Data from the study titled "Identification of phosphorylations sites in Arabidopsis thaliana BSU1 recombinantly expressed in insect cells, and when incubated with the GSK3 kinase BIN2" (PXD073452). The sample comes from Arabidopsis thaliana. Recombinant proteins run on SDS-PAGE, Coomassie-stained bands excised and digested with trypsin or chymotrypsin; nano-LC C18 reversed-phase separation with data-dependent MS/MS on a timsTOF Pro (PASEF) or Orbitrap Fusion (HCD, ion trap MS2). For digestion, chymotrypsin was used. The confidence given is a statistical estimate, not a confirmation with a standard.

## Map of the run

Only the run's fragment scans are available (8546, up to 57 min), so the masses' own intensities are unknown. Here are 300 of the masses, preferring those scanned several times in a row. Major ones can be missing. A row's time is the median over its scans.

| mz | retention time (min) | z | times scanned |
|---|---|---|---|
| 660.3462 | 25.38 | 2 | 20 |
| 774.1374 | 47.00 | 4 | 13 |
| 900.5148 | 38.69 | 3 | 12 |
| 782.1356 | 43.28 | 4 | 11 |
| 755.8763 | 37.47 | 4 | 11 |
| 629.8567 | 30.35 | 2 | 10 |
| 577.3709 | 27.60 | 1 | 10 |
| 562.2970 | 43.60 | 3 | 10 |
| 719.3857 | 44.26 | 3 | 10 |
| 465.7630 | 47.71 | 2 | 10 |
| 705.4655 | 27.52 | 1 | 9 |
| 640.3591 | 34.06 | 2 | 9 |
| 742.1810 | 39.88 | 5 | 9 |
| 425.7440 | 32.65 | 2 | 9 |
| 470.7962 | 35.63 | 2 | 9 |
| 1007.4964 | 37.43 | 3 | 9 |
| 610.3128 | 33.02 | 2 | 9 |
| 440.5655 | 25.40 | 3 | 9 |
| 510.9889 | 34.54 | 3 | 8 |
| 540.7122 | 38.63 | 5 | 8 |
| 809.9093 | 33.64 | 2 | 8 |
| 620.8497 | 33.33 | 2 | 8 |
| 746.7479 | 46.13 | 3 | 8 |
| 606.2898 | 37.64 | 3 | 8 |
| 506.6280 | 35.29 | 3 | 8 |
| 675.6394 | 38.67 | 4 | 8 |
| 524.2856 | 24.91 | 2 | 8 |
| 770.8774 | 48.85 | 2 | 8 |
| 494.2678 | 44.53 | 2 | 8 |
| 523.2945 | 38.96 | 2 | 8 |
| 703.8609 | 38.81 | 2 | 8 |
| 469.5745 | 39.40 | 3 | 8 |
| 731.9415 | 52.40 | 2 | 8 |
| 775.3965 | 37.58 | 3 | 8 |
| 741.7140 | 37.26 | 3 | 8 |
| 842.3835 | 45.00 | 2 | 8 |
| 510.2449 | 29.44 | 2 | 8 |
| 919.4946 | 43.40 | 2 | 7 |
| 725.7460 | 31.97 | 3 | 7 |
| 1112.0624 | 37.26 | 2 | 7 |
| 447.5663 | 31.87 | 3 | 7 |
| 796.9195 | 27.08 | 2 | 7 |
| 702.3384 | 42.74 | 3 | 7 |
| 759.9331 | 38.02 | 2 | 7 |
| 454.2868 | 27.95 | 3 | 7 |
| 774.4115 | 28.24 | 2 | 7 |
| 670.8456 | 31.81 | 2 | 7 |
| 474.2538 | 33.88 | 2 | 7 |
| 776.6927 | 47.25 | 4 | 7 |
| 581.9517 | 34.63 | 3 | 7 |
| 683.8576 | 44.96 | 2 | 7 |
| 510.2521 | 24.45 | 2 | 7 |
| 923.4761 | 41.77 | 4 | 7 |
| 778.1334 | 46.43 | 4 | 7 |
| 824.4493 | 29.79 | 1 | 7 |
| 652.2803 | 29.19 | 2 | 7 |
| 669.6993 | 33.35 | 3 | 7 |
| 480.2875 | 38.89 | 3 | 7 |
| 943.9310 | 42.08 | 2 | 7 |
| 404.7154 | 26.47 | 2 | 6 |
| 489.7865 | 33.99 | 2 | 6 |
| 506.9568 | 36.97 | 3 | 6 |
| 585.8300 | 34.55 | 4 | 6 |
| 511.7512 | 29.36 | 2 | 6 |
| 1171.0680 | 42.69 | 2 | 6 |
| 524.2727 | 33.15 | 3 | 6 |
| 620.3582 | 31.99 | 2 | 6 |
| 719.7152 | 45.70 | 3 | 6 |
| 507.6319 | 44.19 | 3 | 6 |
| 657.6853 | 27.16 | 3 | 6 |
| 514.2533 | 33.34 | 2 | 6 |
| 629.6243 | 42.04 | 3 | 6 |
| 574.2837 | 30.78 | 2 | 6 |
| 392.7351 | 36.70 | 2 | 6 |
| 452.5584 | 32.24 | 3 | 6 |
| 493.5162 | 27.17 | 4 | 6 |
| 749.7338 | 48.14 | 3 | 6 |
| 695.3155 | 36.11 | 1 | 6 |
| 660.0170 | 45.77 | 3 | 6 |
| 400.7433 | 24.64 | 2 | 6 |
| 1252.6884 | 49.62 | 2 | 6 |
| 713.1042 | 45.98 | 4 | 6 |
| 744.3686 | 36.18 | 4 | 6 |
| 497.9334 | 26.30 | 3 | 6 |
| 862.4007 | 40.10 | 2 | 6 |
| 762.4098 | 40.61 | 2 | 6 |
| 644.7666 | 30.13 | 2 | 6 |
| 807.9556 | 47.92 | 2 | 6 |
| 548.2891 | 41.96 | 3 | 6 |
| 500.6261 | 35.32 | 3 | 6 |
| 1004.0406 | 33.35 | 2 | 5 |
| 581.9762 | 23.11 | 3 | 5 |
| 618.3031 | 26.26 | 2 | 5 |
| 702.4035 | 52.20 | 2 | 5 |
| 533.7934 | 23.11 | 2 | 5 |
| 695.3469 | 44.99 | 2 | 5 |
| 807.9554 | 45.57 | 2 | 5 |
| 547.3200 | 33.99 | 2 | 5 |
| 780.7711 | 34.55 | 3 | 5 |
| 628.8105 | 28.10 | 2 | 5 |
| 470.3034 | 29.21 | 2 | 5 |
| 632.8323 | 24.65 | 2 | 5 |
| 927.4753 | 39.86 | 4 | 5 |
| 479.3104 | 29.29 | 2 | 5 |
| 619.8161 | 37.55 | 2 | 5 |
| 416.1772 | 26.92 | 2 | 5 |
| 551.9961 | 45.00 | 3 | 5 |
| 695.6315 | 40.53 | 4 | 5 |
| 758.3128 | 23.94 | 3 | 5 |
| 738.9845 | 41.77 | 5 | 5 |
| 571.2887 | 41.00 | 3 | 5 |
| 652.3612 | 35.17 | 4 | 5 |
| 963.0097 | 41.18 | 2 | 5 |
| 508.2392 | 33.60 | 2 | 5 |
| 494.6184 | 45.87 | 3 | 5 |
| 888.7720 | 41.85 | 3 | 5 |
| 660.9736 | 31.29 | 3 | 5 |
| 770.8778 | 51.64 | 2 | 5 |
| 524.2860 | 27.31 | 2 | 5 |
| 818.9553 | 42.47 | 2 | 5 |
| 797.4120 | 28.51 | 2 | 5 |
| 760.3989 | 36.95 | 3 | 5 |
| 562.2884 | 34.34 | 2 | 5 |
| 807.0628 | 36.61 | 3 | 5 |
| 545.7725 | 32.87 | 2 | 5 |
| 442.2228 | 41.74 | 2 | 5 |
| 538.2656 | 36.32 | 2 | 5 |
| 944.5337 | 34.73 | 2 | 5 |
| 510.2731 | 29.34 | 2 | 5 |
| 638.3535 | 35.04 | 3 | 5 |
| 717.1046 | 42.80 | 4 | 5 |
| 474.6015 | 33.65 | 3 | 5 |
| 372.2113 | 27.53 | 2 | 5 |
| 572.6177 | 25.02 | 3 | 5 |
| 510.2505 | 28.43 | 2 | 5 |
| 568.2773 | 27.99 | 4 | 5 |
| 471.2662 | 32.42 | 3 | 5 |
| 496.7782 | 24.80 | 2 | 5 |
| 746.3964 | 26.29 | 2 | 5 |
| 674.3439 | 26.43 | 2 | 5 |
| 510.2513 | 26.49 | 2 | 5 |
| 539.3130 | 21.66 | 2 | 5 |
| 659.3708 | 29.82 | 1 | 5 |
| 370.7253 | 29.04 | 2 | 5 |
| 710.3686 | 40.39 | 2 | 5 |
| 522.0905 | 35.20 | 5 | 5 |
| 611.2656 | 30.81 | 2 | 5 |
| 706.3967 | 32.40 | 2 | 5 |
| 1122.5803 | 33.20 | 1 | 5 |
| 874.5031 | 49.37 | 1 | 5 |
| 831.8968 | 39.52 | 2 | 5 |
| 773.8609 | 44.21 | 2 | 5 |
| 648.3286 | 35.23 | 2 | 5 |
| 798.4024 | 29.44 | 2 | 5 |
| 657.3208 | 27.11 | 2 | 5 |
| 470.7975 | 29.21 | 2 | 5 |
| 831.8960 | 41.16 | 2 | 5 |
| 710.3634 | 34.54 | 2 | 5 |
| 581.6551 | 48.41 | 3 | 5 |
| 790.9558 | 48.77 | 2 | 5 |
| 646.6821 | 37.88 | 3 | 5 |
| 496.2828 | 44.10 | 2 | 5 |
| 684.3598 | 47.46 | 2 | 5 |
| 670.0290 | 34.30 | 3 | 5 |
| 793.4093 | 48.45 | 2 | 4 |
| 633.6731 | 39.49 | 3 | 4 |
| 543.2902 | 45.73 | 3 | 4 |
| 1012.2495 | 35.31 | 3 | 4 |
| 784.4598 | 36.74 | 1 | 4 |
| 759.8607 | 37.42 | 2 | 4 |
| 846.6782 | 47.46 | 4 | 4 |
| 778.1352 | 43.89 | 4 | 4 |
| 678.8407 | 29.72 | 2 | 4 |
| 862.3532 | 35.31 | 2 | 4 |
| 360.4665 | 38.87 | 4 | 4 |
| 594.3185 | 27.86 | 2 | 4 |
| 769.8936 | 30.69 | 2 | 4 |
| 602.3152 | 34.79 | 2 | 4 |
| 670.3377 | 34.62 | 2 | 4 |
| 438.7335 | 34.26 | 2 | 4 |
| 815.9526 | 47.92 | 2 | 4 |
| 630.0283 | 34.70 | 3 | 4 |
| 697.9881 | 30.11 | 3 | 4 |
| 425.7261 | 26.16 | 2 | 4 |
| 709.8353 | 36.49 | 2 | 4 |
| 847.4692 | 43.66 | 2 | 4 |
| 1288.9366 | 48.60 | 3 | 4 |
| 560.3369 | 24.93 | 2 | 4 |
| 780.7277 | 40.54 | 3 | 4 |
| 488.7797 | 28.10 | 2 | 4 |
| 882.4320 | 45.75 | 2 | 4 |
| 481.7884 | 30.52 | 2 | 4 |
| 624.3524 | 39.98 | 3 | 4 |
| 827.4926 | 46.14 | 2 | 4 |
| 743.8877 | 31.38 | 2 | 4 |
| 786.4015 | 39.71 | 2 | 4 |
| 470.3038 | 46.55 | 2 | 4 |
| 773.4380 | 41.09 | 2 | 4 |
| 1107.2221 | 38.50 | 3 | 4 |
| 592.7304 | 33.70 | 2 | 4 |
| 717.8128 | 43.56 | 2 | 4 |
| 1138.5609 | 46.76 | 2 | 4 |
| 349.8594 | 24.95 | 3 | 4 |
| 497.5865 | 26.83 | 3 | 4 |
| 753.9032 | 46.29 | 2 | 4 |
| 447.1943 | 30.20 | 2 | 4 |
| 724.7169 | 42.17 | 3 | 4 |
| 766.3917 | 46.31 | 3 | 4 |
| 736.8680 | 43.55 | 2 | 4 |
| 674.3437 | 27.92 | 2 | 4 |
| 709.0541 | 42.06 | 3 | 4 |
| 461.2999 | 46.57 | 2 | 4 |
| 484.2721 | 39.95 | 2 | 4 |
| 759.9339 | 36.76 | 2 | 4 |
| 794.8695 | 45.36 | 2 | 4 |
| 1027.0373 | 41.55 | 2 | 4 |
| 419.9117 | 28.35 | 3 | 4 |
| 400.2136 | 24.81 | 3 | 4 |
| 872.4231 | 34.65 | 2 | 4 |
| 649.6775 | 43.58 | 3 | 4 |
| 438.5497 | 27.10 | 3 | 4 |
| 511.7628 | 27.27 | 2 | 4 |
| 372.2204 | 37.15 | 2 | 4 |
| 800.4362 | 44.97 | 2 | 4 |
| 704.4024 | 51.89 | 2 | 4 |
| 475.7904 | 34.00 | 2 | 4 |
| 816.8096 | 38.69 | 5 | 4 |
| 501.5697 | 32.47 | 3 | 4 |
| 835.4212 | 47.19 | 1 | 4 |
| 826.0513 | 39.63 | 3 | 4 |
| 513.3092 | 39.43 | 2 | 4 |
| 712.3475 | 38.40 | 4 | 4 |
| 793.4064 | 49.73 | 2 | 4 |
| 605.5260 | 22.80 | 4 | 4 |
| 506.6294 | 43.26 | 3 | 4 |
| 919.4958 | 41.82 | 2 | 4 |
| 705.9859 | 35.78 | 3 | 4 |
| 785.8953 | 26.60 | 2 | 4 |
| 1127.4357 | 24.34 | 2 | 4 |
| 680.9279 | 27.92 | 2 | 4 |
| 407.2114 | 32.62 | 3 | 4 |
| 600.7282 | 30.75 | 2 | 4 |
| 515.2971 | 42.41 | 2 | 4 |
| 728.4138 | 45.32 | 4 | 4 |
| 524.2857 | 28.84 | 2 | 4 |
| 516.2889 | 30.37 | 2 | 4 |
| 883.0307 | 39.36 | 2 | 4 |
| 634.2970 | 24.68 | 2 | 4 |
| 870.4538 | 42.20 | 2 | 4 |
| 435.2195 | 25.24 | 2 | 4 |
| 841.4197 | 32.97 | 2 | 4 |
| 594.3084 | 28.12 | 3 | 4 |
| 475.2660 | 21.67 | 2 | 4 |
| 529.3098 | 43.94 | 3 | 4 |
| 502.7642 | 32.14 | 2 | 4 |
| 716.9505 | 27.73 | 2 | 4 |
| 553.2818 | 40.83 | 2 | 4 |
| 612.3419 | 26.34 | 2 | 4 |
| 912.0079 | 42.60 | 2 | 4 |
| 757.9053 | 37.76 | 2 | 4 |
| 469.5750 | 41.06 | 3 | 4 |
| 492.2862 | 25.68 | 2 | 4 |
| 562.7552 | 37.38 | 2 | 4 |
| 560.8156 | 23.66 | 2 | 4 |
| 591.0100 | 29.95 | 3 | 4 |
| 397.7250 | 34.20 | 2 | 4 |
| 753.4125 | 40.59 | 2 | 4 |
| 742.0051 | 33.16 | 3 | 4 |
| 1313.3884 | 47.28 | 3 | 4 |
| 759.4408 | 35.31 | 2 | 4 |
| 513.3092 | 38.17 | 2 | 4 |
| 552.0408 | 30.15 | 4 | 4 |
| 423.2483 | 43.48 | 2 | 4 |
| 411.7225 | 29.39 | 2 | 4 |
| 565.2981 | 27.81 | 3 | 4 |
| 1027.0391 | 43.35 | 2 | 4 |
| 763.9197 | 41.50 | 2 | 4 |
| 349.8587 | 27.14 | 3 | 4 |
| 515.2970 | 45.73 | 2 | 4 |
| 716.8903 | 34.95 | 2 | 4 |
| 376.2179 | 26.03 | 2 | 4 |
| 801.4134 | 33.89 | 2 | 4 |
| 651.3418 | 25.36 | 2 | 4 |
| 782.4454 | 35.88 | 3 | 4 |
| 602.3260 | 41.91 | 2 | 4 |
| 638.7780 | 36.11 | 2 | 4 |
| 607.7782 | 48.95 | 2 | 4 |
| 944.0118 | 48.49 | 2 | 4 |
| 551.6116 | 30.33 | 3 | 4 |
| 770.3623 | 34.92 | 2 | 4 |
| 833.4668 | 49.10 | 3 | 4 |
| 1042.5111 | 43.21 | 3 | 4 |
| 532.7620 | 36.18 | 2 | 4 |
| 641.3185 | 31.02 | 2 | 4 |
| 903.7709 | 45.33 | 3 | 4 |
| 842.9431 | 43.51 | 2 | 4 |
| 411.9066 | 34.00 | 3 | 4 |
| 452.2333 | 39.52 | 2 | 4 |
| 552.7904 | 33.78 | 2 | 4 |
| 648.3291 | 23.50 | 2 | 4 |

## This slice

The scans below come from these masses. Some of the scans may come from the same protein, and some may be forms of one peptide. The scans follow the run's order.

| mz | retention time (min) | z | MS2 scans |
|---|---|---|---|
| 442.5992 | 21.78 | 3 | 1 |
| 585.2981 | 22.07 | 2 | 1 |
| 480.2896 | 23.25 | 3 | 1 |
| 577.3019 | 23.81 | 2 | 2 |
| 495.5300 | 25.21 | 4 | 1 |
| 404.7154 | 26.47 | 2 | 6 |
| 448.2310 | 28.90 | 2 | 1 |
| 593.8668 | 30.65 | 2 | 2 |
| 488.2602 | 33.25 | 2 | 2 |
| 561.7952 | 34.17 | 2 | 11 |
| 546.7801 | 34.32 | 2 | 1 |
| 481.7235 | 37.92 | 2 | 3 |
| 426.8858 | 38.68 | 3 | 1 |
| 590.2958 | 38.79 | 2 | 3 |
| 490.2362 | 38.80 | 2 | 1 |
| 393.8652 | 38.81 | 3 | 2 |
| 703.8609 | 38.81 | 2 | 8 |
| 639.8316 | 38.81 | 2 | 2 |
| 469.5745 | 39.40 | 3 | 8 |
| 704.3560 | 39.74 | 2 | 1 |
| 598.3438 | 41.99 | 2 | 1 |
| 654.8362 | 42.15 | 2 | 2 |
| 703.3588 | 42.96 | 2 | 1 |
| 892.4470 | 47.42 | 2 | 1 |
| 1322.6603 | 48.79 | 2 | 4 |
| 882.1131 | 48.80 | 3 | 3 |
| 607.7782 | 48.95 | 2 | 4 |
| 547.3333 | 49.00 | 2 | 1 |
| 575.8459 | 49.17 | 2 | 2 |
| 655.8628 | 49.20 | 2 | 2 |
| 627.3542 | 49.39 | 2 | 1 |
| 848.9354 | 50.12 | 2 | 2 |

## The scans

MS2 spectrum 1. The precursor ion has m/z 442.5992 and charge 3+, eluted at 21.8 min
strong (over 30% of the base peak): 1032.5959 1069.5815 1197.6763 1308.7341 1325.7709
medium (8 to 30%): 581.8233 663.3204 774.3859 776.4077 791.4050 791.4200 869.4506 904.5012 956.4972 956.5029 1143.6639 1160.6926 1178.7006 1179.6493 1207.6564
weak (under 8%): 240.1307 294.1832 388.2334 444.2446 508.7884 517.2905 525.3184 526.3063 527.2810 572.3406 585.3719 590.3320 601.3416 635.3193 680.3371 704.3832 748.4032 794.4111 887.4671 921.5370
Likeliest peptide: KKISQRYQKF (90%)
Annotated peaks: 294.1832 is y2, 572.3406 is b9-NH3++, 585.3719 is b5, 590.3320 is y9-H2O++, 956.4972 is y7, 1032.5959 is b8, 1069.5815 is y8, 1143.6639 is b9-NH3, 1160.6926 is b9, 1197.6763 is y9, 1325.7709 is prec

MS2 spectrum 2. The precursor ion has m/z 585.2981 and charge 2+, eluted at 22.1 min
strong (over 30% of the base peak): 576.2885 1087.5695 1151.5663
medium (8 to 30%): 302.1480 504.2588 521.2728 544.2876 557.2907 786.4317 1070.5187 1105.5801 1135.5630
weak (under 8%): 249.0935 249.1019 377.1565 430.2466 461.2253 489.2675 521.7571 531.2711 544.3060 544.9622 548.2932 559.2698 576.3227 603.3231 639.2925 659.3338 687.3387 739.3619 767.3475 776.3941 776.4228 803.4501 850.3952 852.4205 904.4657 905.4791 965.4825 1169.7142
Likeliest peptide: QHQKAM[Oxidation]KPW (99%)
Annotated peaks: 249.1019 is b2-NH3, 302.1480 is y2, 377.1565 is b3-NH3, 430.2466 is y3, 489.2675 is y8-CH4SO++, 504.2588 is b4-H2O, 521.2728 is y8++, 559.2698 is y4-H2O, 576.2885 is prec-H2O++, 776.4228 is y6, 904.4657 is y7, 965.4825 is b8

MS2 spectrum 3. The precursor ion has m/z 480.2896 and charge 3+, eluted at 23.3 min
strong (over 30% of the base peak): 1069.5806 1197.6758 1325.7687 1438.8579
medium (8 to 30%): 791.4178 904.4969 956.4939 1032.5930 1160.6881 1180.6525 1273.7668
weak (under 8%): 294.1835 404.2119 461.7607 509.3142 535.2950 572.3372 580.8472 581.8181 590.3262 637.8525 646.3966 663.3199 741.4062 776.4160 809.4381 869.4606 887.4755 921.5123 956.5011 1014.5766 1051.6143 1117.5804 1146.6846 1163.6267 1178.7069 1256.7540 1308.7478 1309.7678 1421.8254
Relative to scan 1, the neutral mass is about 113.07 Da heavier. Recurring here: scan 1's y2, y7, y8 and y9. Shifted by that mass: scan 1's b9 to 1273.7668 (b10 here).
Likeliest peptide: LKKISQRYQKF (99%)
Annotated peaks: 294.1835 is y2, 509.3142 is b8++, 535.2950 is y8++, 741.4062 is y5, 869.4606 is y6, 956.4939 is y7, 1069.5806 is y8, 1180.6525 is y9-NH3, 1197.6758 is y9, 1256.7540 is b10-NH3, 1273.7668 is b10, 1308.7478 is y10-NH3, 1325.7687 is y10, 1438.8579 is prec

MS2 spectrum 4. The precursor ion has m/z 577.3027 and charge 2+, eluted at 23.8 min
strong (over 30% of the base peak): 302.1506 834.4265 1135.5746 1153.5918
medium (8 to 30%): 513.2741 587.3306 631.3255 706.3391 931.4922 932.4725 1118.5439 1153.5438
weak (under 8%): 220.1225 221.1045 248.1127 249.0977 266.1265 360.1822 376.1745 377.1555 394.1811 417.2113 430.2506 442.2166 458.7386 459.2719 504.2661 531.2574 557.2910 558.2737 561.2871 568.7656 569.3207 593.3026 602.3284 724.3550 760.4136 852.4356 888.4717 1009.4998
Against scan 2, this peptide measures about 15.99 Da lighter. The peaks in common include scan 2's y2 and y3. Moved by the same mass, divided by the ion's charge: scan 2's y7 to 888.4717, y8++ to 513.2741.
Likeliest peptide: QHQKAMKPW (99%)
Annotated peaks: 248.1127 is b2-H2O, 249.0977 is b2-NH3, 266.1265 is b2, 302.1506 is y2, 376.1745 is b3-H2O, 377.1555 is b3-NH3, 394.1811 is b3, 430.2506 is y3, 459.2719 is int KAMK, 504.2661 is b4-H2O, 513.2741 is y8++, 561.2871 is y4, 706.3391 is b6-H2O, 724.3550 is b6, 760.4136 is y6, 834.4265 is b7-H2O, 852.4356 is b7, 888.4717 is y7, 931.4922 is b8-H2O, 932.4725 is b8-NH3, 1153.5918 is prec

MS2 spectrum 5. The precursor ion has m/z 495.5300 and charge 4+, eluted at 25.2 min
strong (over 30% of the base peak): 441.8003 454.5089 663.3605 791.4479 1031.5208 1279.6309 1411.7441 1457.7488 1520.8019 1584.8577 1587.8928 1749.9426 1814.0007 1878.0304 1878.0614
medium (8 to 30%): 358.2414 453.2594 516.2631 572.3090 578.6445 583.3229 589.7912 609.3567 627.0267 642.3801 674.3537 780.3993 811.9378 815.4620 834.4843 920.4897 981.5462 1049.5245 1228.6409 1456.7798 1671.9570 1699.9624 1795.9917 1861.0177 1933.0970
Likeliest peptide: TKKTKLTEEEKNRLNF (99%)
Annotated peaks: 358.2414 is b3, 516.2631 is y8-H2O++, 589.7912 is y9++, 663.3605 is y5, 791.4479 is y6, 920.4897 is y7, 1031.5208 is y8-H2O, 1049.5245 is y8, 1279.6309 is y10, 1520.8019 is y12, 1671.9570 is a14, 1699.9624 is b14, 1749.9426 is y14, 1795.9917 is b15-H2O, 1814.0007 is b15, 1861.0177 is y15-NH3, 1878.0304 is y15

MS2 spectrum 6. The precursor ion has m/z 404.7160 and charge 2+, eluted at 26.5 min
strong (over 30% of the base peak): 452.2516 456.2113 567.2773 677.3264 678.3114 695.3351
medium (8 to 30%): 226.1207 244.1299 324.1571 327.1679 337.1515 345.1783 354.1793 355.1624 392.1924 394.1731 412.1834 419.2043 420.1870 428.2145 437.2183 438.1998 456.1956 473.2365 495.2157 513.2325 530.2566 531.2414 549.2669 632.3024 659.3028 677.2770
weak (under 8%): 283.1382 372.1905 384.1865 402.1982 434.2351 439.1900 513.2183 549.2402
Likeliest peptide: LQDKTGF (99%)
Annotated peaks: 244.1299 is int DK, 324.1571 is y3, 327.1679 is int DKT-H2O, 345.1783 is int DKT, 372.1905 is int QDK, 402.1982 is int DKTG, 434.2351 is y4-H2O, 452.2516 is y4, 473.2365 is int QDKT, 549.2669 is y5-H2O, 567.2773 is y5, 677.3264 is y6-H2O, 678.3114 is y6-NH3, 695.3351 is y6

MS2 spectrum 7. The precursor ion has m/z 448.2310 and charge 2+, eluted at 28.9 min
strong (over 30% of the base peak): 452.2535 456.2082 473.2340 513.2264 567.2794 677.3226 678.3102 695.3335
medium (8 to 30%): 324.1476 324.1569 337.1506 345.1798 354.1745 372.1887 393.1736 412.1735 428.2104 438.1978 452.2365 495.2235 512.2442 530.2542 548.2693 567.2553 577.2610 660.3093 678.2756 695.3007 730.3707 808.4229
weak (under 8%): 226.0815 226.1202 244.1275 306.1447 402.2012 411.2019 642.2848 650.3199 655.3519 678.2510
Against scan 6, the neutral mass is about 87.03 Da heavier. Shared peaks include scan 6's y3, y4, y5 and y6.
Likeliest peptide: SLQDKTGF (99%)
Annotated peaks: 306.1447 is y3-H2O, 324.1569 is y3, 345.1798 is int DKT, 372.1887 is int QDK, 402.2012 is int DKTG, 452.2535 is y4, 473.2340 is int QDKT, 567.2794 is y5, 655.3519 is b6-H2O, 677.3226 is y6-H2O, 678.3102 is y6-NH3, 695.3335 is y6, 730.3707 is b7, 808.4229 is y7

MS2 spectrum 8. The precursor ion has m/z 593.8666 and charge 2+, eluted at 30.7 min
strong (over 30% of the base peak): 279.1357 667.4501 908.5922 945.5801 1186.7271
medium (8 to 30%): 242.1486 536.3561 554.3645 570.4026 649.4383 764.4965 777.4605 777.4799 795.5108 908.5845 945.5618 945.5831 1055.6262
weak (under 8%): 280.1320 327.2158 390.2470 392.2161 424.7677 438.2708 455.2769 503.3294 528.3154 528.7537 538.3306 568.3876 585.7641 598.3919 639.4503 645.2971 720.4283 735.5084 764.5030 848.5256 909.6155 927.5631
Likeliest peptide: IQPKTKVIPY (99%)
Annotated peaks: 242.1486 is b2, 279.1357 is y2, 392.2161 is y3, 424.7677 is y7++, 503.3294 is b9++, 528.3154 is y9-H2O++, 554.3645 is int PKTKV, 667.4501 is int PKTKVI, 720.4283 is y6, 795.5108 is b7, 848.5256 is y7, 908.5922 is b8, 927.5631 is y8-H2O, 945.5801 is y8, 1055.6262 is y9-H2O, 1186.7271 is prec

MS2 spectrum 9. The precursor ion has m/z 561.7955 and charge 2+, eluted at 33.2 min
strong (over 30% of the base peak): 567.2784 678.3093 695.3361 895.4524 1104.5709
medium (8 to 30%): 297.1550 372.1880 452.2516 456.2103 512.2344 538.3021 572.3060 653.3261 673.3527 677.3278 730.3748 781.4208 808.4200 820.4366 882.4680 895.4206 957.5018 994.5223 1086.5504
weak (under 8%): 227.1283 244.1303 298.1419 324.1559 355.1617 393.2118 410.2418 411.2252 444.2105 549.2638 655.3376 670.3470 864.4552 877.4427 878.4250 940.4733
Against scan 7, the neutral mass is about 227.13 Da heavier. Recurring here: scan 7's y3, y4, y5, y6 and y7. Shifted by that mass: that scan's b7 to 957.5018 (b9 here).
Likeliest peptide: QVSLQDKTGF (99%)
Annotated peaks: 244.1303 is int DK, 297.1550 is b3-H2O, 298.1419 is b3-NH3, 324.1559 is y3, 372.1880 is int QDK, 410.2418 is b4-H2O, 411.2252 is b4-NH3, 444.2105 is int SLQD, 452.2516 is y4, 538.3021 is b5-H2O, 549.2638 is y5-H2O, 567.2784 is y5, 653.3261 is b6-H2O, 677.3278 is y6-H2O, 678.3093 is y6-NH3, 695.3361 is y6, 781.4208 is b7-H2O, 808.4200 is y7, 877.4427 is y8-H2O, 878.4250 is y8-NH3, 882.4680 is b8-H2O, 895.4524 is y8, 940.4733 is b9-NH3, 957.5018 is b9, 994.5223 is y9

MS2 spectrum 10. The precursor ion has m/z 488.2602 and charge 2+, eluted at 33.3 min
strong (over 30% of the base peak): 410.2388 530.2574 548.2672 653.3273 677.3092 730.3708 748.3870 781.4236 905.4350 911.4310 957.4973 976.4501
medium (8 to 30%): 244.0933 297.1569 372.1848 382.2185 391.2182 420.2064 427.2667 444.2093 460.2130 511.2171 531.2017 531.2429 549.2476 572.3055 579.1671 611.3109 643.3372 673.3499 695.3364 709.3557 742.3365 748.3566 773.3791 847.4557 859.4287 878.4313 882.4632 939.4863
Against scan 9, this peptide measures about 147.07 Da lighter. Shifted by that mass: that scan's y5 to 420.2064 (y4 here), y6 to 548.2672 (y5 here), y8 to 748.3870 (y7 here), y9 to 847.4557 (y8 here).
Likeliest peptide: QVSLQDKTG (99%)
Annotated peaks: 244.0933 is int QD, 297.1569 is b3-H2O, 372.1848 is int QDK, 391.2182 is b7-H2O++, 410.2388 is b4-H2O, 420.2064 is y4, 444.2093 is int SLQD, 530.2574 is y5-H2O, 531.2429 is y5-NH3, 548.2672 is y5, 643.3372 is y6-H2O, 653.3273 is b6-H2O, 730.3708 is y7-H2O, 748.3870 is y7, 781.4236 is b7-H2O, 847.4557 is y8, 882.4632 is b8-H2O

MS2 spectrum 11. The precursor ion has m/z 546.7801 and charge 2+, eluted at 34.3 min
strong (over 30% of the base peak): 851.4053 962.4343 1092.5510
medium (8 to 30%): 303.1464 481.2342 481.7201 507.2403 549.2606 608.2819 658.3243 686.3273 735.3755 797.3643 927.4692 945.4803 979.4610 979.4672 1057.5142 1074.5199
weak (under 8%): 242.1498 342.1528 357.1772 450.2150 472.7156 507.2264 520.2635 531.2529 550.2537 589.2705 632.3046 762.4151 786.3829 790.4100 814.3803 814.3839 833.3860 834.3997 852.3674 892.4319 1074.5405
Relative to scan 6, this peptide measures about 284.13 Da heavier. Moved by the same mass: that scan's y3 to 608.2819 (y5 here), y5 to 851.4053 (y7 here), y6 to 979.4610 (y8 here).
Likeliest peptide: LQDKTGFHF (99%)
Annotated peaks: 242.1498 is b2, 303.1464 is y2, 357.1772 is b3, 450.2150 is y3, 481.2342 is y8-H2O++, 481.7201 is y8-NH3++, 507.2403 is y4, 608.2819 is y5, 762.4151 is a7, 790.4100 is b7, 833.3860 is y7-H2O, 851.4053 is y7, 927.4692 is b8, 962.4343 is y8-NH3, 979.4610 is y8, 1092.5510 is prec

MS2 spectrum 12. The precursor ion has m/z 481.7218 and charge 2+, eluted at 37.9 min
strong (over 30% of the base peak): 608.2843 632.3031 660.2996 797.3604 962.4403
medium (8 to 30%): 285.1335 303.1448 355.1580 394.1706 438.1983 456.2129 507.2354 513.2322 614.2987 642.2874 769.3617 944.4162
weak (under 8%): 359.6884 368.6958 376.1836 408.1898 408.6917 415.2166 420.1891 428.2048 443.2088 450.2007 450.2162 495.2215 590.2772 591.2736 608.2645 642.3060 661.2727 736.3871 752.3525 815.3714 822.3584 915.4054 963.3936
Compared with scan 11, the neutral mass is about 130.12 Da lighter. Shared peaks include scan 11's y2, y3, y4 and y5. Shifted by that mass: that scan's b7 to 660.2996 (b6 here), b8 to 797.3604 (b7 here).
Likeliest peptide: [Gln->pyro-Glu]-QDKTGFHF (99%)
Annotated peaks: 285.1335 is y2-H2O, 303.1448 is y2, 355.1580 is b3, 359.6884 is y6-H2O++, 368.6958 is y6++, 438.1983 is b4-H2O, 443.2088 is int TGFH, 450.2162 is y3, 456.2129 is b4, 495.2215 is b5-H2O, 507.2354 is y4, 513.2322 is b5, 590.2772 is y5-H2O, 608.2843 is y5, 632.3031 is a6, 642.2874 is b6-H2O, 660.2996 is b6, 736.3871 is y6, 769.3617 is a7, 797.3604 is b7, 962.4403 is prec

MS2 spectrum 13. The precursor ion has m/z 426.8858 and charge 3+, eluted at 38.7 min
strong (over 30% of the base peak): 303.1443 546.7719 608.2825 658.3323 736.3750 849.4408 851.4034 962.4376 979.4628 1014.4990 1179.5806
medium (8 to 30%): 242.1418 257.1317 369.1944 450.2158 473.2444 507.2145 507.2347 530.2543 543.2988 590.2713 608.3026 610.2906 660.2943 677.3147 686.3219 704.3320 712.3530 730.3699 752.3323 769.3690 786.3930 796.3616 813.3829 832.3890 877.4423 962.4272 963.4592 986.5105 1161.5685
Compared with scan 11, the neutral mass is about 186.09 Da heavier. The peaks in common include scan 11's y2, y3, y4, y5, y7 and y8.
Likeliest peptide: VSLQDKTGFHF (90%)
Annotated peaks: 303.1443 is y2, 450.2158 is y3, 507.2347 is y4, 546.7719 is y9++, 590.2713 is y5-H2O, 608.2825 is y5, 736.3750 is y6, 851.4034 is y7, 962.4376 is y8-NH3, 979.4628 is y8, 1161.5685 is y10-H2O, 1179.5806 is y10

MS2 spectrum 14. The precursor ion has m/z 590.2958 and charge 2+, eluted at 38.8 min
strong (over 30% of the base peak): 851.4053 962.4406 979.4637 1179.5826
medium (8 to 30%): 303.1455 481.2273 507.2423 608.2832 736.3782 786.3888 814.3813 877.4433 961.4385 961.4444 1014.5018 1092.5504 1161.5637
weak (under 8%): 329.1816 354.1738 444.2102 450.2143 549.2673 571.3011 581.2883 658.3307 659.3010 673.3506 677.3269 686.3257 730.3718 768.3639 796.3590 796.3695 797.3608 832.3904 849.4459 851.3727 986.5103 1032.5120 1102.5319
Against scan 11, the neutral mass is about 87.03 Da heavier. Recurring here: scan 11's y2, y3, y5, y7 and y8. Moved by the same mass: that scan's b2 to 329.1816 (b3 here), b3 to 444.2102 (b4 here), b7 to 877.4433 (b8 here), b8 to 1014.5018 (b9 here).
Likeliest peptide: SLQDKTGFHF (99%)
Annotated peaks: 303.1455 is y2, 329.1816 is b3, 444.2102 is b4, 450.2143 is y3, 481.2273 is y8-H2O++, 581.2883 is prec-H2O++, 608.2832 is y5, 673.3506 is b6, 730.3718 is b7, 736.3782 is y6, 849.4459 is a8, 851.4053 is y7, 877.4433 is b8, 961.4444 is y8-H2O, 962.4406 is y8-NH3, 979.4637 is y8, 986.5103 is a9, 1014.5018 is b9, 1092.5504 is y9, 1179.5826 is prec

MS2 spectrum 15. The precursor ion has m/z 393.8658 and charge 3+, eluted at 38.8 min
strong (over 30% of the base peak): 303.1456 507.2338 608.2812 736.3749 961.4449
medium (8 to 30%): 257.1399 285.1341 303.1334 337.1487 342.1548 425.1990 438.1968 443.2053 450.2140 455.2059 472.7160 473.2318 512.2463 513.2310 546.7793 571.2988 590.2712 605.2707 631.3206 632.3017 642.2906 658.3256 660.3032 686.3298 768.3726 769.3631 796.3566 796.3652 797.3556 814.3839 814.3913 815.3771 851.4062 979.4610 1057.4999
The same neutral mass as scan 14, in a different charge state and at about the same time. The peaks in common include scan 14's y2, y3, y5, y6, y7 and y8.
Likeliest peptide: SLQDKTGFHF (99%)
Annotated peaks: 285.1341 is y2-H2O, 303.1456 is y2, 342.1548 is int GFH, 443.2053 is int TGFH, 450.2140 is y3, 473.2318 is int QDKT, 507.2338 is y4, 546.7793 is y9++, 590.2712 is y5-H2O, 608.2812 is y5, 736.3749 is y6, 851.4062 is y7, 961.4449 is y8-H2O, 979.4610 is y8

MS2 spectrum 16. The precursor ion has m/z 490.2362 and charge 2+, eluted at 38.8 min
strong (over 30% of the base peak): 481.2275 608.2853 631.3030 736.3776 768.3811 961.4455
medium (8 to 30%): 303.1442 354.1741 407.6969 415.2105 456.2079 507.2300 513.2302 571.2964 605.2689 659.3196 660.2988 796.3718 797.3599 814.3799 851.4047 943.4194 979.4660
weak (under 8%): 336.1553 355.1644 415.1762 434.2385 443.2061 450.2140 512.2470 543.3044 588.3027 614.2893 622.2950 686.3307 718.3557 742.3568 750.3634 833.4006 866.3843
Compared with scan 12, the neutral mass is about 17.03 Da heavier. Shared peaks include that scan's y2, y3, y4, y5 and y6. Shifted by that mass: scan 12's b7 to 814.3799.
Likeliest peptide: QDKTGFHF (99%)
Annotated peaks: 303.1442 is y2, 354.1741 is b3-H2O, 355.1644 is b3-NH3, 407.6969 is b7++, 434.2385 is int KTGF, 443.2061 is int TGFH, 450.2140 is y3, 456.2079 is b4-NH3, 481.2275 is prec-H2O++, 507.2300 is y4, 512.2470 is b5-H2O, 513.2302 is b5-NH3, 608.2853 is y5, 659.3196 is b6-H2O, 660.2988 is b6-NH3, 718.3557 is y6-H2O, 736.3776 is y6, 796.3718 is b7-H2O, 797.3599 is b7-NH3, 814.3799 is b7, 833.4006 is y7-H2O, 851.4047 is y7, 979.4660 is prec

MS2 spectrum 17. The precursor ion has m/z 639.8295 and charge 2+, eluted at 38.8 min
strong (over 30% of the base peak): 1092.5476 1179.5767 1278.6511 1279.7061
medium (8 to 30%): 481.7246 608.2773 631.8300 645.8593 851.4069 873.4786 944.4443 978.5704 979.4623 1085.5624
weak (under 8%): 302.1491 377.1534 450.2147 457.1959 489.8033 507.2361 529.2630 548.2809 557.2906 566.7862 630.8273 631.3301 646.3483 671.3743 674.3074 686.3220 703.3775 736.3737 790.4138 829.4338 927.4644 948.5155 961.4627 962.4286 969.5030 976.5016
Same neutral mass as scan 13, in a different charge state and at about the same time. Shared peaks include that scan's y3, y4, y5, y6, y7, y8 and y10.
Likeliest peptide: VSLQDKTGFHF (99%)
Annotated peaks: 450.2147 is y3, 481.7246 is y8-NH3++, 507.2361 is y4, 548.2809 is b10-H2O++, 557.2906 is b10++, 608.2773 is y5, 630.8273 is prec-H2O++, 631.3301 is prec-H2O++ 13C, 631.8300 is prec-H2O++ 13C2, 671.3743 is b6, 736.3737 is y6, 829.4338 is b8, 851.4069 is y7, 948.5155 is a9, 961.4627 is y8-H2O, 962.4286 is y8-NH3, 976.5016 is b9, 979.4623 is y8, 1092.5476 is y9, 1179.5767 is y10, 1278.6511 is prec

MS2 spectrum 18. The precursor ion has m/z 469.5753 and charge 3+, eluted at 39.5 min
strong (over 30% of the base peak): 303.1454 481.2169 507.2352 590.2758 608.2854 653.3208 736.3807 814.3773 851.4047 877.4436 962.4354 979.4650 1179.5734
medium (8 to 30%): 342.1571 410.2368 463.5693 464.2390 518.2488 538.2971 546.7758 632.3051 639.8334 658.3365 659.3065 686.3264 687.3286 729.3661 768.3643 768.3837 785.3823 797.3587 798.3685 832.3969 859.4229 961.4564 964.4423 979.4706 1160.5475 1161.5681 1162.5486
Against scan 17, this peptide measures about 128.06 Da heavier. The peaks in common include that scan's y4, y5, y6, y7, y8 and y10.
Likeliest peptide: QVSLQDKTGFHF (99%)
Annotated peaks: 303.1454 is y2, 342.1571 is int GFH, 410.2368 is b4-H2O, 463.5693 is prec-H2O+++, 507.2352 is y4, 538.2971 is b5-H2O, 546.7758 is y9++, 590.2758 is y5-H2O, 608.2854 is y5, 639.8334 is y11++, 653.3208 is b6-H2O, 736.3807 is y6, 851.4047 is y7, 961.4564 is y8-H2O, 962.4354 is y8-NH3, 979.4650 is y8, 1161.5681 is y10-H2O, 1162.5486 is y10-NH3, 1179.5734 is y10

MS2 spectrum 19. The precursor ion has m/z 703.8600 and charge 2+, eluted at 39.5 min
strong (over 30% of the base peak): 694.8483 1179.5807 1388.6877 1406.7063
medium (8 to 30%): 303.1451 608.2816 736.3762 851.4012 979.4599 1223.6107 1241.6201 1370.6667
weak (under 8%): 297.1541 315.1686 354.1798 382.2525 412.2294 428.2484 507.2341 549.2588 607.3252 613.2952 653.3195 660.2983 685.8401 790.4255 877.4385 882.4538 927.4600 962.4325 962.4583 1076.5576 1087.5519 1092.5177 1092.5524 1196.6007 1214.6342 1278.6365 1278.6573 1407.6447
The same neutral mass as scan 18, at another charge and at about the same time. Shared peaks include that scan's y2, y4, y5, y6, y7, y8 and y10.
Likeliest peptide: QVSLQDKTGFHF (99%)
Annotated peaks: 297.1541 is b3-H2O, 303.1451 is y2, 315.1686 is b3, 428.2484 is b4, 507.2341 is y4, 608.2816 is y5, 653.3195 is b6-H2O, 694.8483 is prec-H2O++, 736.3762 is y6, 851.4012 is y7, 882.4538 is b8-H2O, 962.4325 is y8-NH3, 979.4599 is y8, 1087.5519 is b10-NH3, 1092.5524 is y9, 1179.5807 is y10, 1223.6107 is b11-H2O, 1241.6201 is b11, 1278.6573 is y11, 1406.7063 is prec

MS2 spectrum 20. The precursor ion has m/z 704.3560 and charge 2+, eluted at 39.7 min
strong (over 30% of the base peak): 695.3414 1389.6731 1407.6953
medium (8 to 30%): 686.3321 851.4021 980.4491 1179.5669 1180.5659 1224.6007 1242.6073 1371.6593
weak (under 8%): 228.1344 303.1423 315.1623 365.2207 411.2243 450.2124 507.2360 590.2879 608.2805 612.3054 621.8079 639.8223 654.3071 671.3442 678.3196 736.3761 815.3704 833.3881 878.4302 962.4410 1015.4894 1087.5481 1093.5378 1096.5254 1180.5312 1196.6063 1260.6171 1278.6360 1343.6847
Against scan 19, this peptide measures about 0.99 Da heavier. The peaks in common include scan 19's b3, y2, y4, y5, y6 and y7. Shifted by that mass: that scan's b11 to 1242.6073, y8 to 980.4491, y9 to 1093.5378, y10 to 1180.5659.
Likeliest peptide: QVSLQ[Deamidated]DKTGFHF (95%)
Annotated peaks: 228.1344 is b2, 303.1423 is y2, 315.1623 is b3, 411.2243 is b4-NH3, 450.2124 is y3, 507.2360 is y4, 608.2805 is y5, 621.8079 is b11++, 654.3071 is b6-H2O, 695.3414 is prec-H2O++, 736.3761 is y6, 833.3881 is y7-H2O, 851.4021 is y7, 962.4410 is y8-H2O, 980.4491 is y8, 1087.5481 is b10-H2O, 1093.5378 is y9, 1180.5659 is y10, 1224.6007 is b11-H2O, 1242.6073 is b11, 1407.6953 is prec

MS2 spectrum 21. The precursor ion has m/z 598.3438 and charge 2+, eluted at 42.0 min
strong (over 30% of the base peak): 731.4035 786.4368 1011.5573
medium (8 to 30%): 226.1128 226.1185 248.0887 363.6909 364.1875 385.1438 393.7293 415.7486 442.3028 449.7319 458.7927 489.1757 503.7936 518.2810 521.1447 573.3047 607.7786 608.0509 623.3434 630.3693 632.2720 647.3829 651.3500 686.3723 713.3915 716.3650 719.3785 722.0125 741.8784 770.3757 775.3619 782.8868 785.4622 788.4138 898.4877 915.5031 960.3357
Likeliest peptide: ALPQYLKTVY (40%) / something unlisted (60%)
Annotated peaks: 364.1875 is y3-H2O, 393.7293 is y6++, 442.3028 is int LKTV, 573.3047 is b5, 731.4035 is int PQYLKT, 786.4368 is y6, 898.4877 is b8-NH3, 1011.5573 is y8

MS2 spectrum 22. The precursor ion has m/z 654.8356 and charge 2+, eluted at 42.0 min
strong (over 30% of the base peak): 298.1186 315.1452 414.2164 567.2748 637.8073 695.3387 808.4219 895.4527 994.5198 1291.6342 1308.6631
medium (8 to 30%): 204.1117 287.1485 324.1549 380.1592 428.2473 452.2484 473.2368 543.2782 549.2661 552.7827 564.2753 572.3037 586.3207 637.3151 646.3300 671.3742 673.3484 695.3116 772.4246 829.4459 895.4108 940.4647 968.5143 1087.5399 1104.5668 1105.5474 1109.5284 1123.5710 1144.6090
Relative to scan 9, the neutral mass is about 186.08 Da heavier. The peaks in common include scan 9's y3, y4, y5, y6, y7, y8 and y9.
Likeliest peptide: WQVSLQDKTGF (99%)
Annotated peaks: 287.1485 is a2, 298.1186 is b2-NH3, 315.1452 is b2, 324.1549 is y3, 414.2164 is b3, 428.2473 is int QVSL, 452.2484 is y4, 473.2368 is int QDKT, 549.2661 is y5-H2O, 552.7827 is y10-H2O++, 567.2748 is y5, 572.3037 is b10++, 646.3300 is prec-NH3++, 695.3387 is y6, 808.4219 is y7, 895.4527 is y8, 994.5198 is y9, 1104.5668 is y10-H2O, 1105.5474 is y10-NH3, 1308.6631 is prec

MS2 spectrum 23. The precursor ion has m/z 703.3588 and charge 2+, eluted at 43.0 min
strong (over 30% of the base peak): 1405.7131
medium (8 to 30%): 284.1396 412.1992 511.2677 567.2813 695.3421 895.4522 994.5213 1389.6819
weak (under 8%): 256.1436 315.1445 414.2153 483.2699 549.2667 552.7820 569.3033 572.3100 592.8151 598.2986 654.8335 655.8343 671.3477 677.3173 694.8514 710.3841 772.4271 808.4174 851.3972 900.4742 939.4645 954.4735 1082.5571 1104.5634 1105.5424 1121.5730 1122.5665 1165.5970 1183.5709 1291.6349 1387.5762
Relative to scan 22, this peptide measures about 97.05 Da heavier. Shared peaks include that scan's y5, y6, y7, y8 and y9. Shifted by that mass: that scan's b2 to 412.1992 (b3 here), b3 to 511.2677 (b4 here).
Likeliest peptide: PWQVSLQDKTGF (99%)
Annotated peaks: 256.1436 is a2, 284.1396 is b2, 315.1445 is int WQ, 412.1992 is b3, 414.2153 is int WQV, 483.2699 is a4, 511.2677 is b4, 549.2667 is y5-H2O, 552.7820 is y10-H2O++, 567.2813 is y5, 598.2986 is b5, 654.8335 is y11++, 677.3173 is y6-H2O, 694.8514 is prec-NH3++, 695.3421 is y6, 808.4174 is y7, 895.4522 is y8, 954.4735 is b8, 994.5213 is y9, 1082.5571 is b9, 1104.5634 is y10-H2O, 1105.5424 is y10-NH3, 1122.5665 is y10, 1165.5970 is b10-H2O, 1291.6349 is y11-NH3, 1405.7131 is prec

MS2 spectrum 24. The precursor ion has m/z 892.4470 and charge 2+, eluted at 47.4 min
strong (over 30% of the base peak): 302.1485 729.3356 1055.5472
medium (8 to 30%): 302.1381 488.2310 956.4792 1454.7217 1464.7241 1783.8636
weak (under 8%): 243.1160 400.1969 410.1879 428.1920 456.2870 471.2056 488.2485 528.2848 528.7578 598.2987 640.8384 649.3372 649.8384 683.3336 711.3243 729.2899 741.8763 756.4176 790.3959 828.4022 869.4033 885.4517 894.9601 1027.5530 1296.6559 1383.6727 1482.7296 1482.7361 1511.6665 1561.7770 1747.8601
Likeliest peptide: SRIVNGEEAVPGSWPW (90%)
Annotated peaks: 302.1485 is y2, 428.1920 is int PGSW, 456.2870 is b4, 488.2310 is y3, 528.2848 is b10++, 711.3243 is y6-H2O, 729.3356 is y6, 741.8763 is b14++, 790.3959 is b15++, 828.4022 is y7, 885.4517 is b8, 956.4792 is b9, 1027.5530 is a10, 1055.5472 is b10, 1296.6559 is b13, 1464.7241 is b14-H2O, 1482.7361 is b14, 1561.7770 is b15-H2O

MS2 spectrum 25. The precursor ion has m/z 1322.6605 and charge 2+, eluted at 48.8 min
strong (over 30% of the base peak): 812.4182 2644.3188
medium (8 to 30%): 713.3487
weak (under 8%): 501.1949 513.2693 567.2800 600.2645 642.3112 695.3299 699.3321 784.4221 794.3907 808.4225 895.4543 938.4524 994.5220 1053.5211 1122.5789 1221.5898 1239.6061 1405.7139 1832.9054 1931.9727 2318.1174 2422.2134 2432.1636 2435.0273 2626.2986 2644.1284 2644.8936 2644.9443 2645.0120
Relative to scan 23, the neutral mass is about 1238.60 Da heavier. Recurring here: that scan's y5, y7, y8, y9 and y10.
Likeliest peptide: IVNGEEAVPGSWPWQVSLQDKTGF (99%)
Annotated peaks: 513.2693 is b5, 567.2800 is y5, 642.3112 is b6, 713.3487 is b7, 784.4221 is a8, 808.4225 is y7, 812.4182 is b8, 895.4543 is y8, 994.5220 is y9, 1053.5211 is b11, 1122.5789 is y10, 1221.5898 is b12-H2O, 1239.6061 is b12, 1405.7139 is y12, 1832.9054 is y16, 1931.9727 is y17, 2318.1174 is y21, 2422.2134 is b22, 2432.1636 is y22, 2644.3188 is prec

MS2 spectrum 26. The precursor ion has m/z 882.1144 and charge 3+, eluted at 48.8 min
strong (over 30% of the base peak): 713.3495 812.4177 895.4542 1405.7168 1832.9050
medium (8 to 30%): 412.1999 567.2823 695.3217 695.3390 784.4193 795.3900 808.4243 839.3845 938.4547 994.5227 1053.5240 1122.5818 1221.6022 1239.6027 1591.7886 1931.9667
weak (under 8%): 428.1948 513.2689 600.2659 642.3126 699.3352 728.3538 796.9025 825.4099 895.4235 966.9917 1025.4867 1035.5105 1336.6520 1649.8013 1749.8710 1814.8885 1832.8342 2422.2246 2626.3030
The same neutral mass as scan 25, at another charge and at about the same time. Shared peaks include scan 25's y5, y7, y8, y9, y10, y12, y16 and y17.
Likeliest peptide: IVNGEEAVPGSWPWQVSLQDKTGF (99%)
Annotated peaks: 412.1999 is int PWQ, 428.1948 is int PGSW, 513.2689 is b5, 567.2823 is y5, 642.3126 is b6, 695.3390 is y6, 713.3495 is b7, 784.4193 is a8, 795.3900 is b8-NH3, 808.4243 is y7, 812.4177 is b8, 895.4542 is y8, 994.5227 is y9, 1035.5105 is b11-H2O, 1053.5240 is b11, 1122.5818 is y10, 1221.6022 is b12-H2O, 1239.6027 is b12, 1336.6520 is b13, 1405.7168 is y12, 1591.7886 is y13, 1749.8710 is b16, 1814.8885 is y16-H2O, 1832.9050 is y16, 1931.9667 is y17, 2422.2246 is b22

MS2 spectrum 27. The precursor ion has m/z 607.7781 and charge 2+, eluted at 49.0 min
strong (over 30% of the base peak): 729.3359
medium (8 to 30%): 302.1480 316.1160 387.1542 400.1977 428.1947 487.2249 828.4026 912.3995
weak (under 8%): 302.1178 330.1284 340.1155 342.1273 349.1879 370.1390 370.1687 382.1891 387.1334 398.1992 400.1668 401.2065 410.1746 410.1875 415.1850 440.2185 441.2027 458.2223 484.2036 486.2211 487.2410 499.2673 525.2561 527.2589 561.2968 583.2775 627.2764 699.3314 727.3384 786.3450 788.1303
Against scan 24, the neutral mass is about 569.34 Da lighter. Recurring here: scan 24's y2, y6 and y7. Moved by the same mass: scan 24's b8 to 316.1160 (b3 here), b10 to 486.2211 (b5 here).
Likeliest peptide: GEEAVPGSWPW (99%)
Annotated peaks: 302.1480 is y2, 316.1160 is b3, 330.1284 is int EEA, 387.1542 is b4, 428.1947 is int PGSW, 486.2211 is b5, 583.2775 is b6, 699.3314 is a8, 727.3384 is b8, 729.3359 is y6, 828.4026 is y7

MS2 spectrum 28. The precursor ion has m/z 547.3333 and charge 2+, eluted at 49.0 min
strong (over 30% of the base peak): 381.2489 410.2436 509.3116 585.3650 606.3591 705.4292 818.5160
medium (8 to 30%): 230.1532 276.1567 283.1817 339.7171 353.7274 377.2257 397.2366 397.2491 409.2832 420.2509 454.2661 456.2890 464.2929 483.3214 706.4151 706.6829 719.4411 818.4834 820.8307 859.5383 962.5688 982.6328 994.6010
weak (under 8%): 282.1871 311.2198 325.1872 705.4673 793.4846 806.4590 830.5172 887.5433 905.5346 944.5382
Likeliest peptide: VPAIQPVLSGL (99%)
Annotated peaks: 276.1567 is y3, 325.1872 is int QPV, 381.2489 is b4, 410.2436 is int PAIQ, 454.2661 is int PVLSG, 509.3116 is b5, 585.3650 is y6, 606.3591 is b6, 705.4292 is b7, 818.5160 is b8, 887.5433 is b9-H2O, 905.5346 is b9, 944.5382 is b10-H2O, 962.5688 is b10, 994.6010 is y10

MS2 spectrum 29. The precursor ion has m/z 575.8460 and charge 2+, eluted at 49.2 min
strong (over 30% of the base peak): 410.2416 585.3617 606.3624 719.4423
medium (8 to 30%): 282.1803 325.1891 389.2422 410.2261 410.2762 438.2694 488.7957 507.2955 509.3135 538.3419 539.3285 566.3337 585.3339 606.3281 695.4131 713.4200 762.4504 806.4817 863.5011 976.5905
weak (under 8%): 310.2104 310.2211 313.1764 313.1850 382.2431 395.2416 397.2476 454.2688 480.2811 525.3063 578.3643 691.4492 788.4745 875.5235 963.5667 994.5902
Against scan 28, the neutral mass is about 57.03 Da heavier. Shared peaks include scan 28's y6 and y10. Moved by the same mass: scan 28's b4 to 438.2694 (b5 here), b5 to 566.3337 (b6 here), b7 to 762.4504 (b8 here), b8 to 875.5235 (b9 here).
Likeliest peptide: GVPAIQPVLSGL (99%)
Annotated peaks: 282.1803 is int PAI, 310.2104 is int PVL, 313.1850 is int AIQ, 325.1891 is b4, 389.2422 is y4, 397.2476 is int PVLS, 410.2416 is int PAIQ, 410.2762 is a5, 438.2694 is b5, 454.2688 is int PVLSG, 507.2955 is int PAIQP, 566.3337 is b6, 585.3617 is y6, 606.3624 is int PAIQPV, 695.4131 is y7-H2O, 713.4200 is y7, 762.4504 is b8, 875.5235 is b9, 976.5905 is y10-H2O, 994.5902 is y10

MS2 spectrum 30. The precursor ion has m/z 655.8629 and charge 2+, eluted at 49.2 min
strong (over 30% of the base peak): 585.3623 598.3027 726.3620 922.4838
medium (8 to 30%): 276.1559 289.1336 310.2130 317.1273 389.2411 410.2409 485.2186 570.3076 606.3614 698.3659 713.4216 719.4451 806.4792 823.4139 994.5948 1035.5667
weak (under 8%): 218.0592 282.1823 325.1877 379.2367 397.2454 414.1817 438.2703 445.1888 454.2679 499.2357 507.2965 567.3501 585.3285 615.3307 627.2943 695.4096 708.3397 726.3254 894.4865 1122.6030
Relative to scan 29, this peptide measures about 160.03 Da heavier. The peaks in common include that scan's y4, y6, y7 and y10. Shifted by that mass: that scan's b4 to 485.2186 (b5 here), b5 to 598.3027 (b6 here), b6 to 726.3620 (b7 here), b8 to 922.4838 (b9 here), b9 to 1035.5667 (b10 here).
Likeliest peptide: C[Carbamidomethyl]GVPAIQPVLSGL (99%)
Annotated peaks: 218.0592 is b2, 276.1559 is y3, 282.1823 is int PAI, 289.1336 is a3, 310.2130 is int PVL, 317.1273 is b3, 325.1877 is int QPV, 389.2411 is y4, 397.2454 is int PVLS, 410.2409 is int PAIQ, 414.1817 is b4, 438.2703 is int IQPV, 454.2679 is int PVLSG, 485.2186 is b5, 507.2965 is int PAIQP, 567.3501 is y6-H2O, 570.3076 is a6, 585.3623 is y6, 598.3027 is b6, 606.3614 is int PAIQPV, 695.4096 is y7-H2O, 698.3659 is a7, 713.4216 is y7, 726.3620 is b7, 823.4139 is b8, 894.4865 is a9, 922.4838 is b9, 994.5948 is y10, 1035.5667 is b10, 1122.6030 is b11

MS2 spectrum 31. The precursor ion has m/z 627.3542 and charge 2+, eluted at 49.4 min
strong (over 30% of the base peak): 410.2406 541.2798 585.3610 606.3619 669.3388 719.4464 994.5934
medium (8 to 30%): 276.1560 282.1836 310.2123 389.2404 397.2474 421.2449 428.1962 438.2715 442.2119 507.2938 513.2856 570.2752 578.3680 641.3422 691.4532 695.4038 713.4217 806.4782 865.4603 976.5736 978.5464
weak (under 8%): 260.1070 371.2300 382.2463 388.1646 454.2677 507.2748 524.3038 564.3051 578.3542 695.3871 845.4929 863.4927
Relative to scan 30, this peptide measures about 57.02 Da lighter. Recurring here: scan 30's y3, y4, y6, y7 and y10. Shifted by that mass: that scan's b3 to 260.1070, b5 to 428.1962, b6 to 541.2798, b7 to 669.3388, b9 to 865.4603.
Likeliest peptide: CGVPAIQPVLSGL (99%)
Annotated peaks: 260.1070 is b3, 276.1560 is y3, 282.1836 is int PAI, 310.2123 is int PVL, 371.2300 is y4-H2O, 389.2404 is y4, 397.2474 is int PVLS, 410.2406 is int PAIQ, 428.1962 is b5, 438.2715 is int IQPV, 454.2677 is int PVLSG, 507.2938 is int PAIQP, 513.2856 is a6, 541.2798 is b6, 585.3610 is y6, 606.3619 is int PAIQPV, 641.3422 is a7, 669.3388 is b7, 695.4038 is y7-H2O, 713.4217 is y7, 865.4603 is b9, 976.5736 is y10-H2O, 978.5464 is b10, 994.5934 is y10

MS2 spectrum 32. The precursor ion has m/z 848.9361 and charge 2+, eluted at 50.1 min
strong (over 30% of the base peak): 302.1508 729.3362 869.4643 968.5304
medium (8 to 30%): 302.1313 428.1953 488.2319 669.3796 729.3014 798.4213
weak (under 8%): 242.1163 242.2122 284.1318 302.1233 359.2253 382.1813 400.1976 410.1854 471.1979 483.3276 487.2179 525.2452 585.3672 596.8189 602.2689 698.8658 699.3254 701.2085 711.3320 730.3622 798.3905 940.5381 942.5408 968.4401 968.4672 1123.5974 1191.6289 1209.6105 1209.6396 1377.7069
Relative to scan 24, the neutral mass is about 87.02 Da lighter. Shared peaks include that scan's y2, y3 and y6. Shifted by that mass: scan 24's b8 to 798.4213 (b7 here), b9 to 869.4643 (b8 here), b10 to 968.5304 (b9 here), b13 to 1209.6105 (b12 here).
Likeliest peptide: RIVNGEEAVPGSWPW (90%)
Annotated peaks: 242.1163 is int PGS, 302.1508 is y2, 428.1953 is int PGSW, 488.2319 is y3, 596.8189 is b12-NH3++, 669.3796 is b6, 711.3320 is y6-H2O, 729.3362 is y6, 798.4213 is b7, 869.4643 is b8, 968.5304 is b9, 1191.6289 is b12-H2O, 1209.6105 is b12, 1377.7069 is b13-H2O

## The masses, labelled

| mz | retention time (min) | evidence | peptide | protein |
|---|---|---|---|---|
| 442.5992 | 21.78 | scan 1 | KKISQRYQKF | CSN1S2 of Bos taurus, a contaminant |
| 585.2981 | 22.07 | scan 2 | QHQKAM[Oxidation]KPW | CSN1S2 of Bos taurus, a contaminant |
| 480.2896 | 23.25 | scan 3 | LKKISQRYQKF | CSN1S2 of Bos taurus, a contaminant |
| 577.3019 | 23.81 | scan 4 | QHQKAMKPW | CSN1S2 of Bos taurus, a contaminant |
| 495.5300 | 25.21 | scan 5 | TKKTKLTEEEKNRLNF | CSN1S2 of Bos taurus, a contaminant |
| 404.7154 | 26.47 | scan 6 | LQDKTGF | Chymotrypsinogen A (P00766) of Bos taurus, a contaminant |
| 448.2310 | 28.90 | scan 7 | SLQDKTGF | Chymotrypsinogen A (P00766) of Bos taurus, a contaminant |
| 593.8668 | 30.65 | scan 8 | IQPKTKVIPY | CSN1S2 of Bos taurus, a contaminant |
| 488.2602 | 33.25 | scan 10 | QVSLQDKTG | Chymotrypsinogen A (P00766) of Bos taurus, a contaminant |
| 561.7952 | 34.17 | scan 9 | QVSLQDKTGF | Chymotrypsinogen A (P00766) of Bos taurus, a contaminant |
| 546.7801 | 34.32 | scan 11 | LQDKTGFHF | Chymotrypsinogen A (P00766) of Bos taurus, a contaminant |
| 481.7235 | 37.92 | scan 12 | [Gln->pyro-Glu]-QDKTGFHF | Chymotrypsinogen A (P00766) of Bos taurus, a contaminant |
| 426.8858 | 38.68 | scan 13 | VSLQDKTGFHF | Chymotrypsinogen A (P00766) of Bos taurus, a contaminant |
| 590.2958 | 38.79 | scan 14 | SLQDKTGFHF | Chymotrypsinogen A (P00766) of Bos taurus, a contaminant |
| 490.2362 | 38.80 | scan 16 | QDKTGFHF | Chymotrypsinogen A (P00766) of Bos taurus, a contaminant |
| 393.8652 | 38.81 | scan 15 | SLQDKTGFHF | Chymotrypsinogen A (P00766) of Bos taurus, a contaminant |
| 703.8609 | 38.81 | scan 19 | QVSLQDKTGFHF | Chymotrypsinogen A (P00766) of Bos taurus, a contaminant |
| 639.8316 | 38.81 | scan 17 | VSLQDKTGFHF | Chymotrypsinogen A (P00766) of Bos taurus, a contaminant |
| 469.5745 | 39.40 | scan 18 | QVSLQDKTGFHF | Chymotrypsinogen A (P00766) of Bos taurus, a contaminant |
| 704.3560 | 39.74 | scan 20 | QVSLQ[Deamidated]DKTGFHF | Chymotrypsinogen A (P00766) of Bos taurus, a contaminant |
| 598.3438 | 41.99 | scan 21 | ALPQYLKTVY (only a guess) | CSN1S2 of Bos taurus, a contaminant, if the peptide is right |
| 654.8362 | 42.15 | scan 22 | WQVSLQDKTGF | Chymotrypsinogen A (P00766) of Bos taurus, a contaminant |
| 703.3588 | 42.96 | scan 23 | PWQVSLQDKTGF | Chymotrypsinogen A (P00766) of Bos taurus, a contaminant |
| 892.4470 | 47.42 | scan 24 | SRIVNGEEAVPGSWPW | Chymotrypsinogen A (P00766) of Bos taurus, a contaminant |
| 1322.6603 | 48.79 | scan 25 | IVNGEEAVPGSWPWQVSLQDKTGF | Chymotrypsinogen A (P00766) of Bos taurus, a contaminant |
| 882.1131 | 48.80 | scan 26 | IVNGEEAVPGSWPWQVSLQDKTGF | Chymotrypsinogen A (P00766) of Bos taurus, a contaminant |
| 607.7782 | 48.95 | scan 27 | GEEAVPGSWPW | Chymotrypsinogen A (P00766) of Bos taurus, a contaminant |
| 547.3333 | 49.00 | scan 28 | VPAIQPVLSGL | Chymotrypsinogen A (P00766) of Bos taurus, a contaminant |
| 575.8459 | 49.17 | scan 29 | GVPAIQPVLSGL | Chymotrypsinogen A (P00766) of Bos taurus, a contaminant |
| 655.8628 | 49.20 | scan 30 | C[Carbamidomethyl]GVPAIQPVLSGL | Chymotrypsinogen A (P00766) of Bos taurus, a contaminant |
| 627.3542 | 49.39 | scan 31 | CGVPAIQPVLSGL | Chymotrypsinogen A (P00766) of Bos taurus, a contaminant |
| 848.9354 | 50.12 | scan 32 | RIVNGEEAVPGSWPW | Chymotrypsinogen A (P00766) of Bos taurus, a contaminant |

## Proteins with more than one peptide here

- Scans 1, 2, 3, 4, 5 and 8: 5 peptides of Alpha-S2-casein (CSN1S2, P02663, Bos taurus), a common contaminant. These scans cover residues 163-189 and 200-218 of its 222 residues. Scan 21 may belong here too.
- Scans 6, 7, 9, 10, 11, 12, 13, 14, 15, 16, 17, 18, 19, 20, 22, 23, 24, 25, 26, 27, 28, 29, 30, 31 and 32: 18 peptides of Chymotrypsinogen A (P00766, Bos taurus), a common contaminant. These scans cover residues 1-41 of its 245 residues.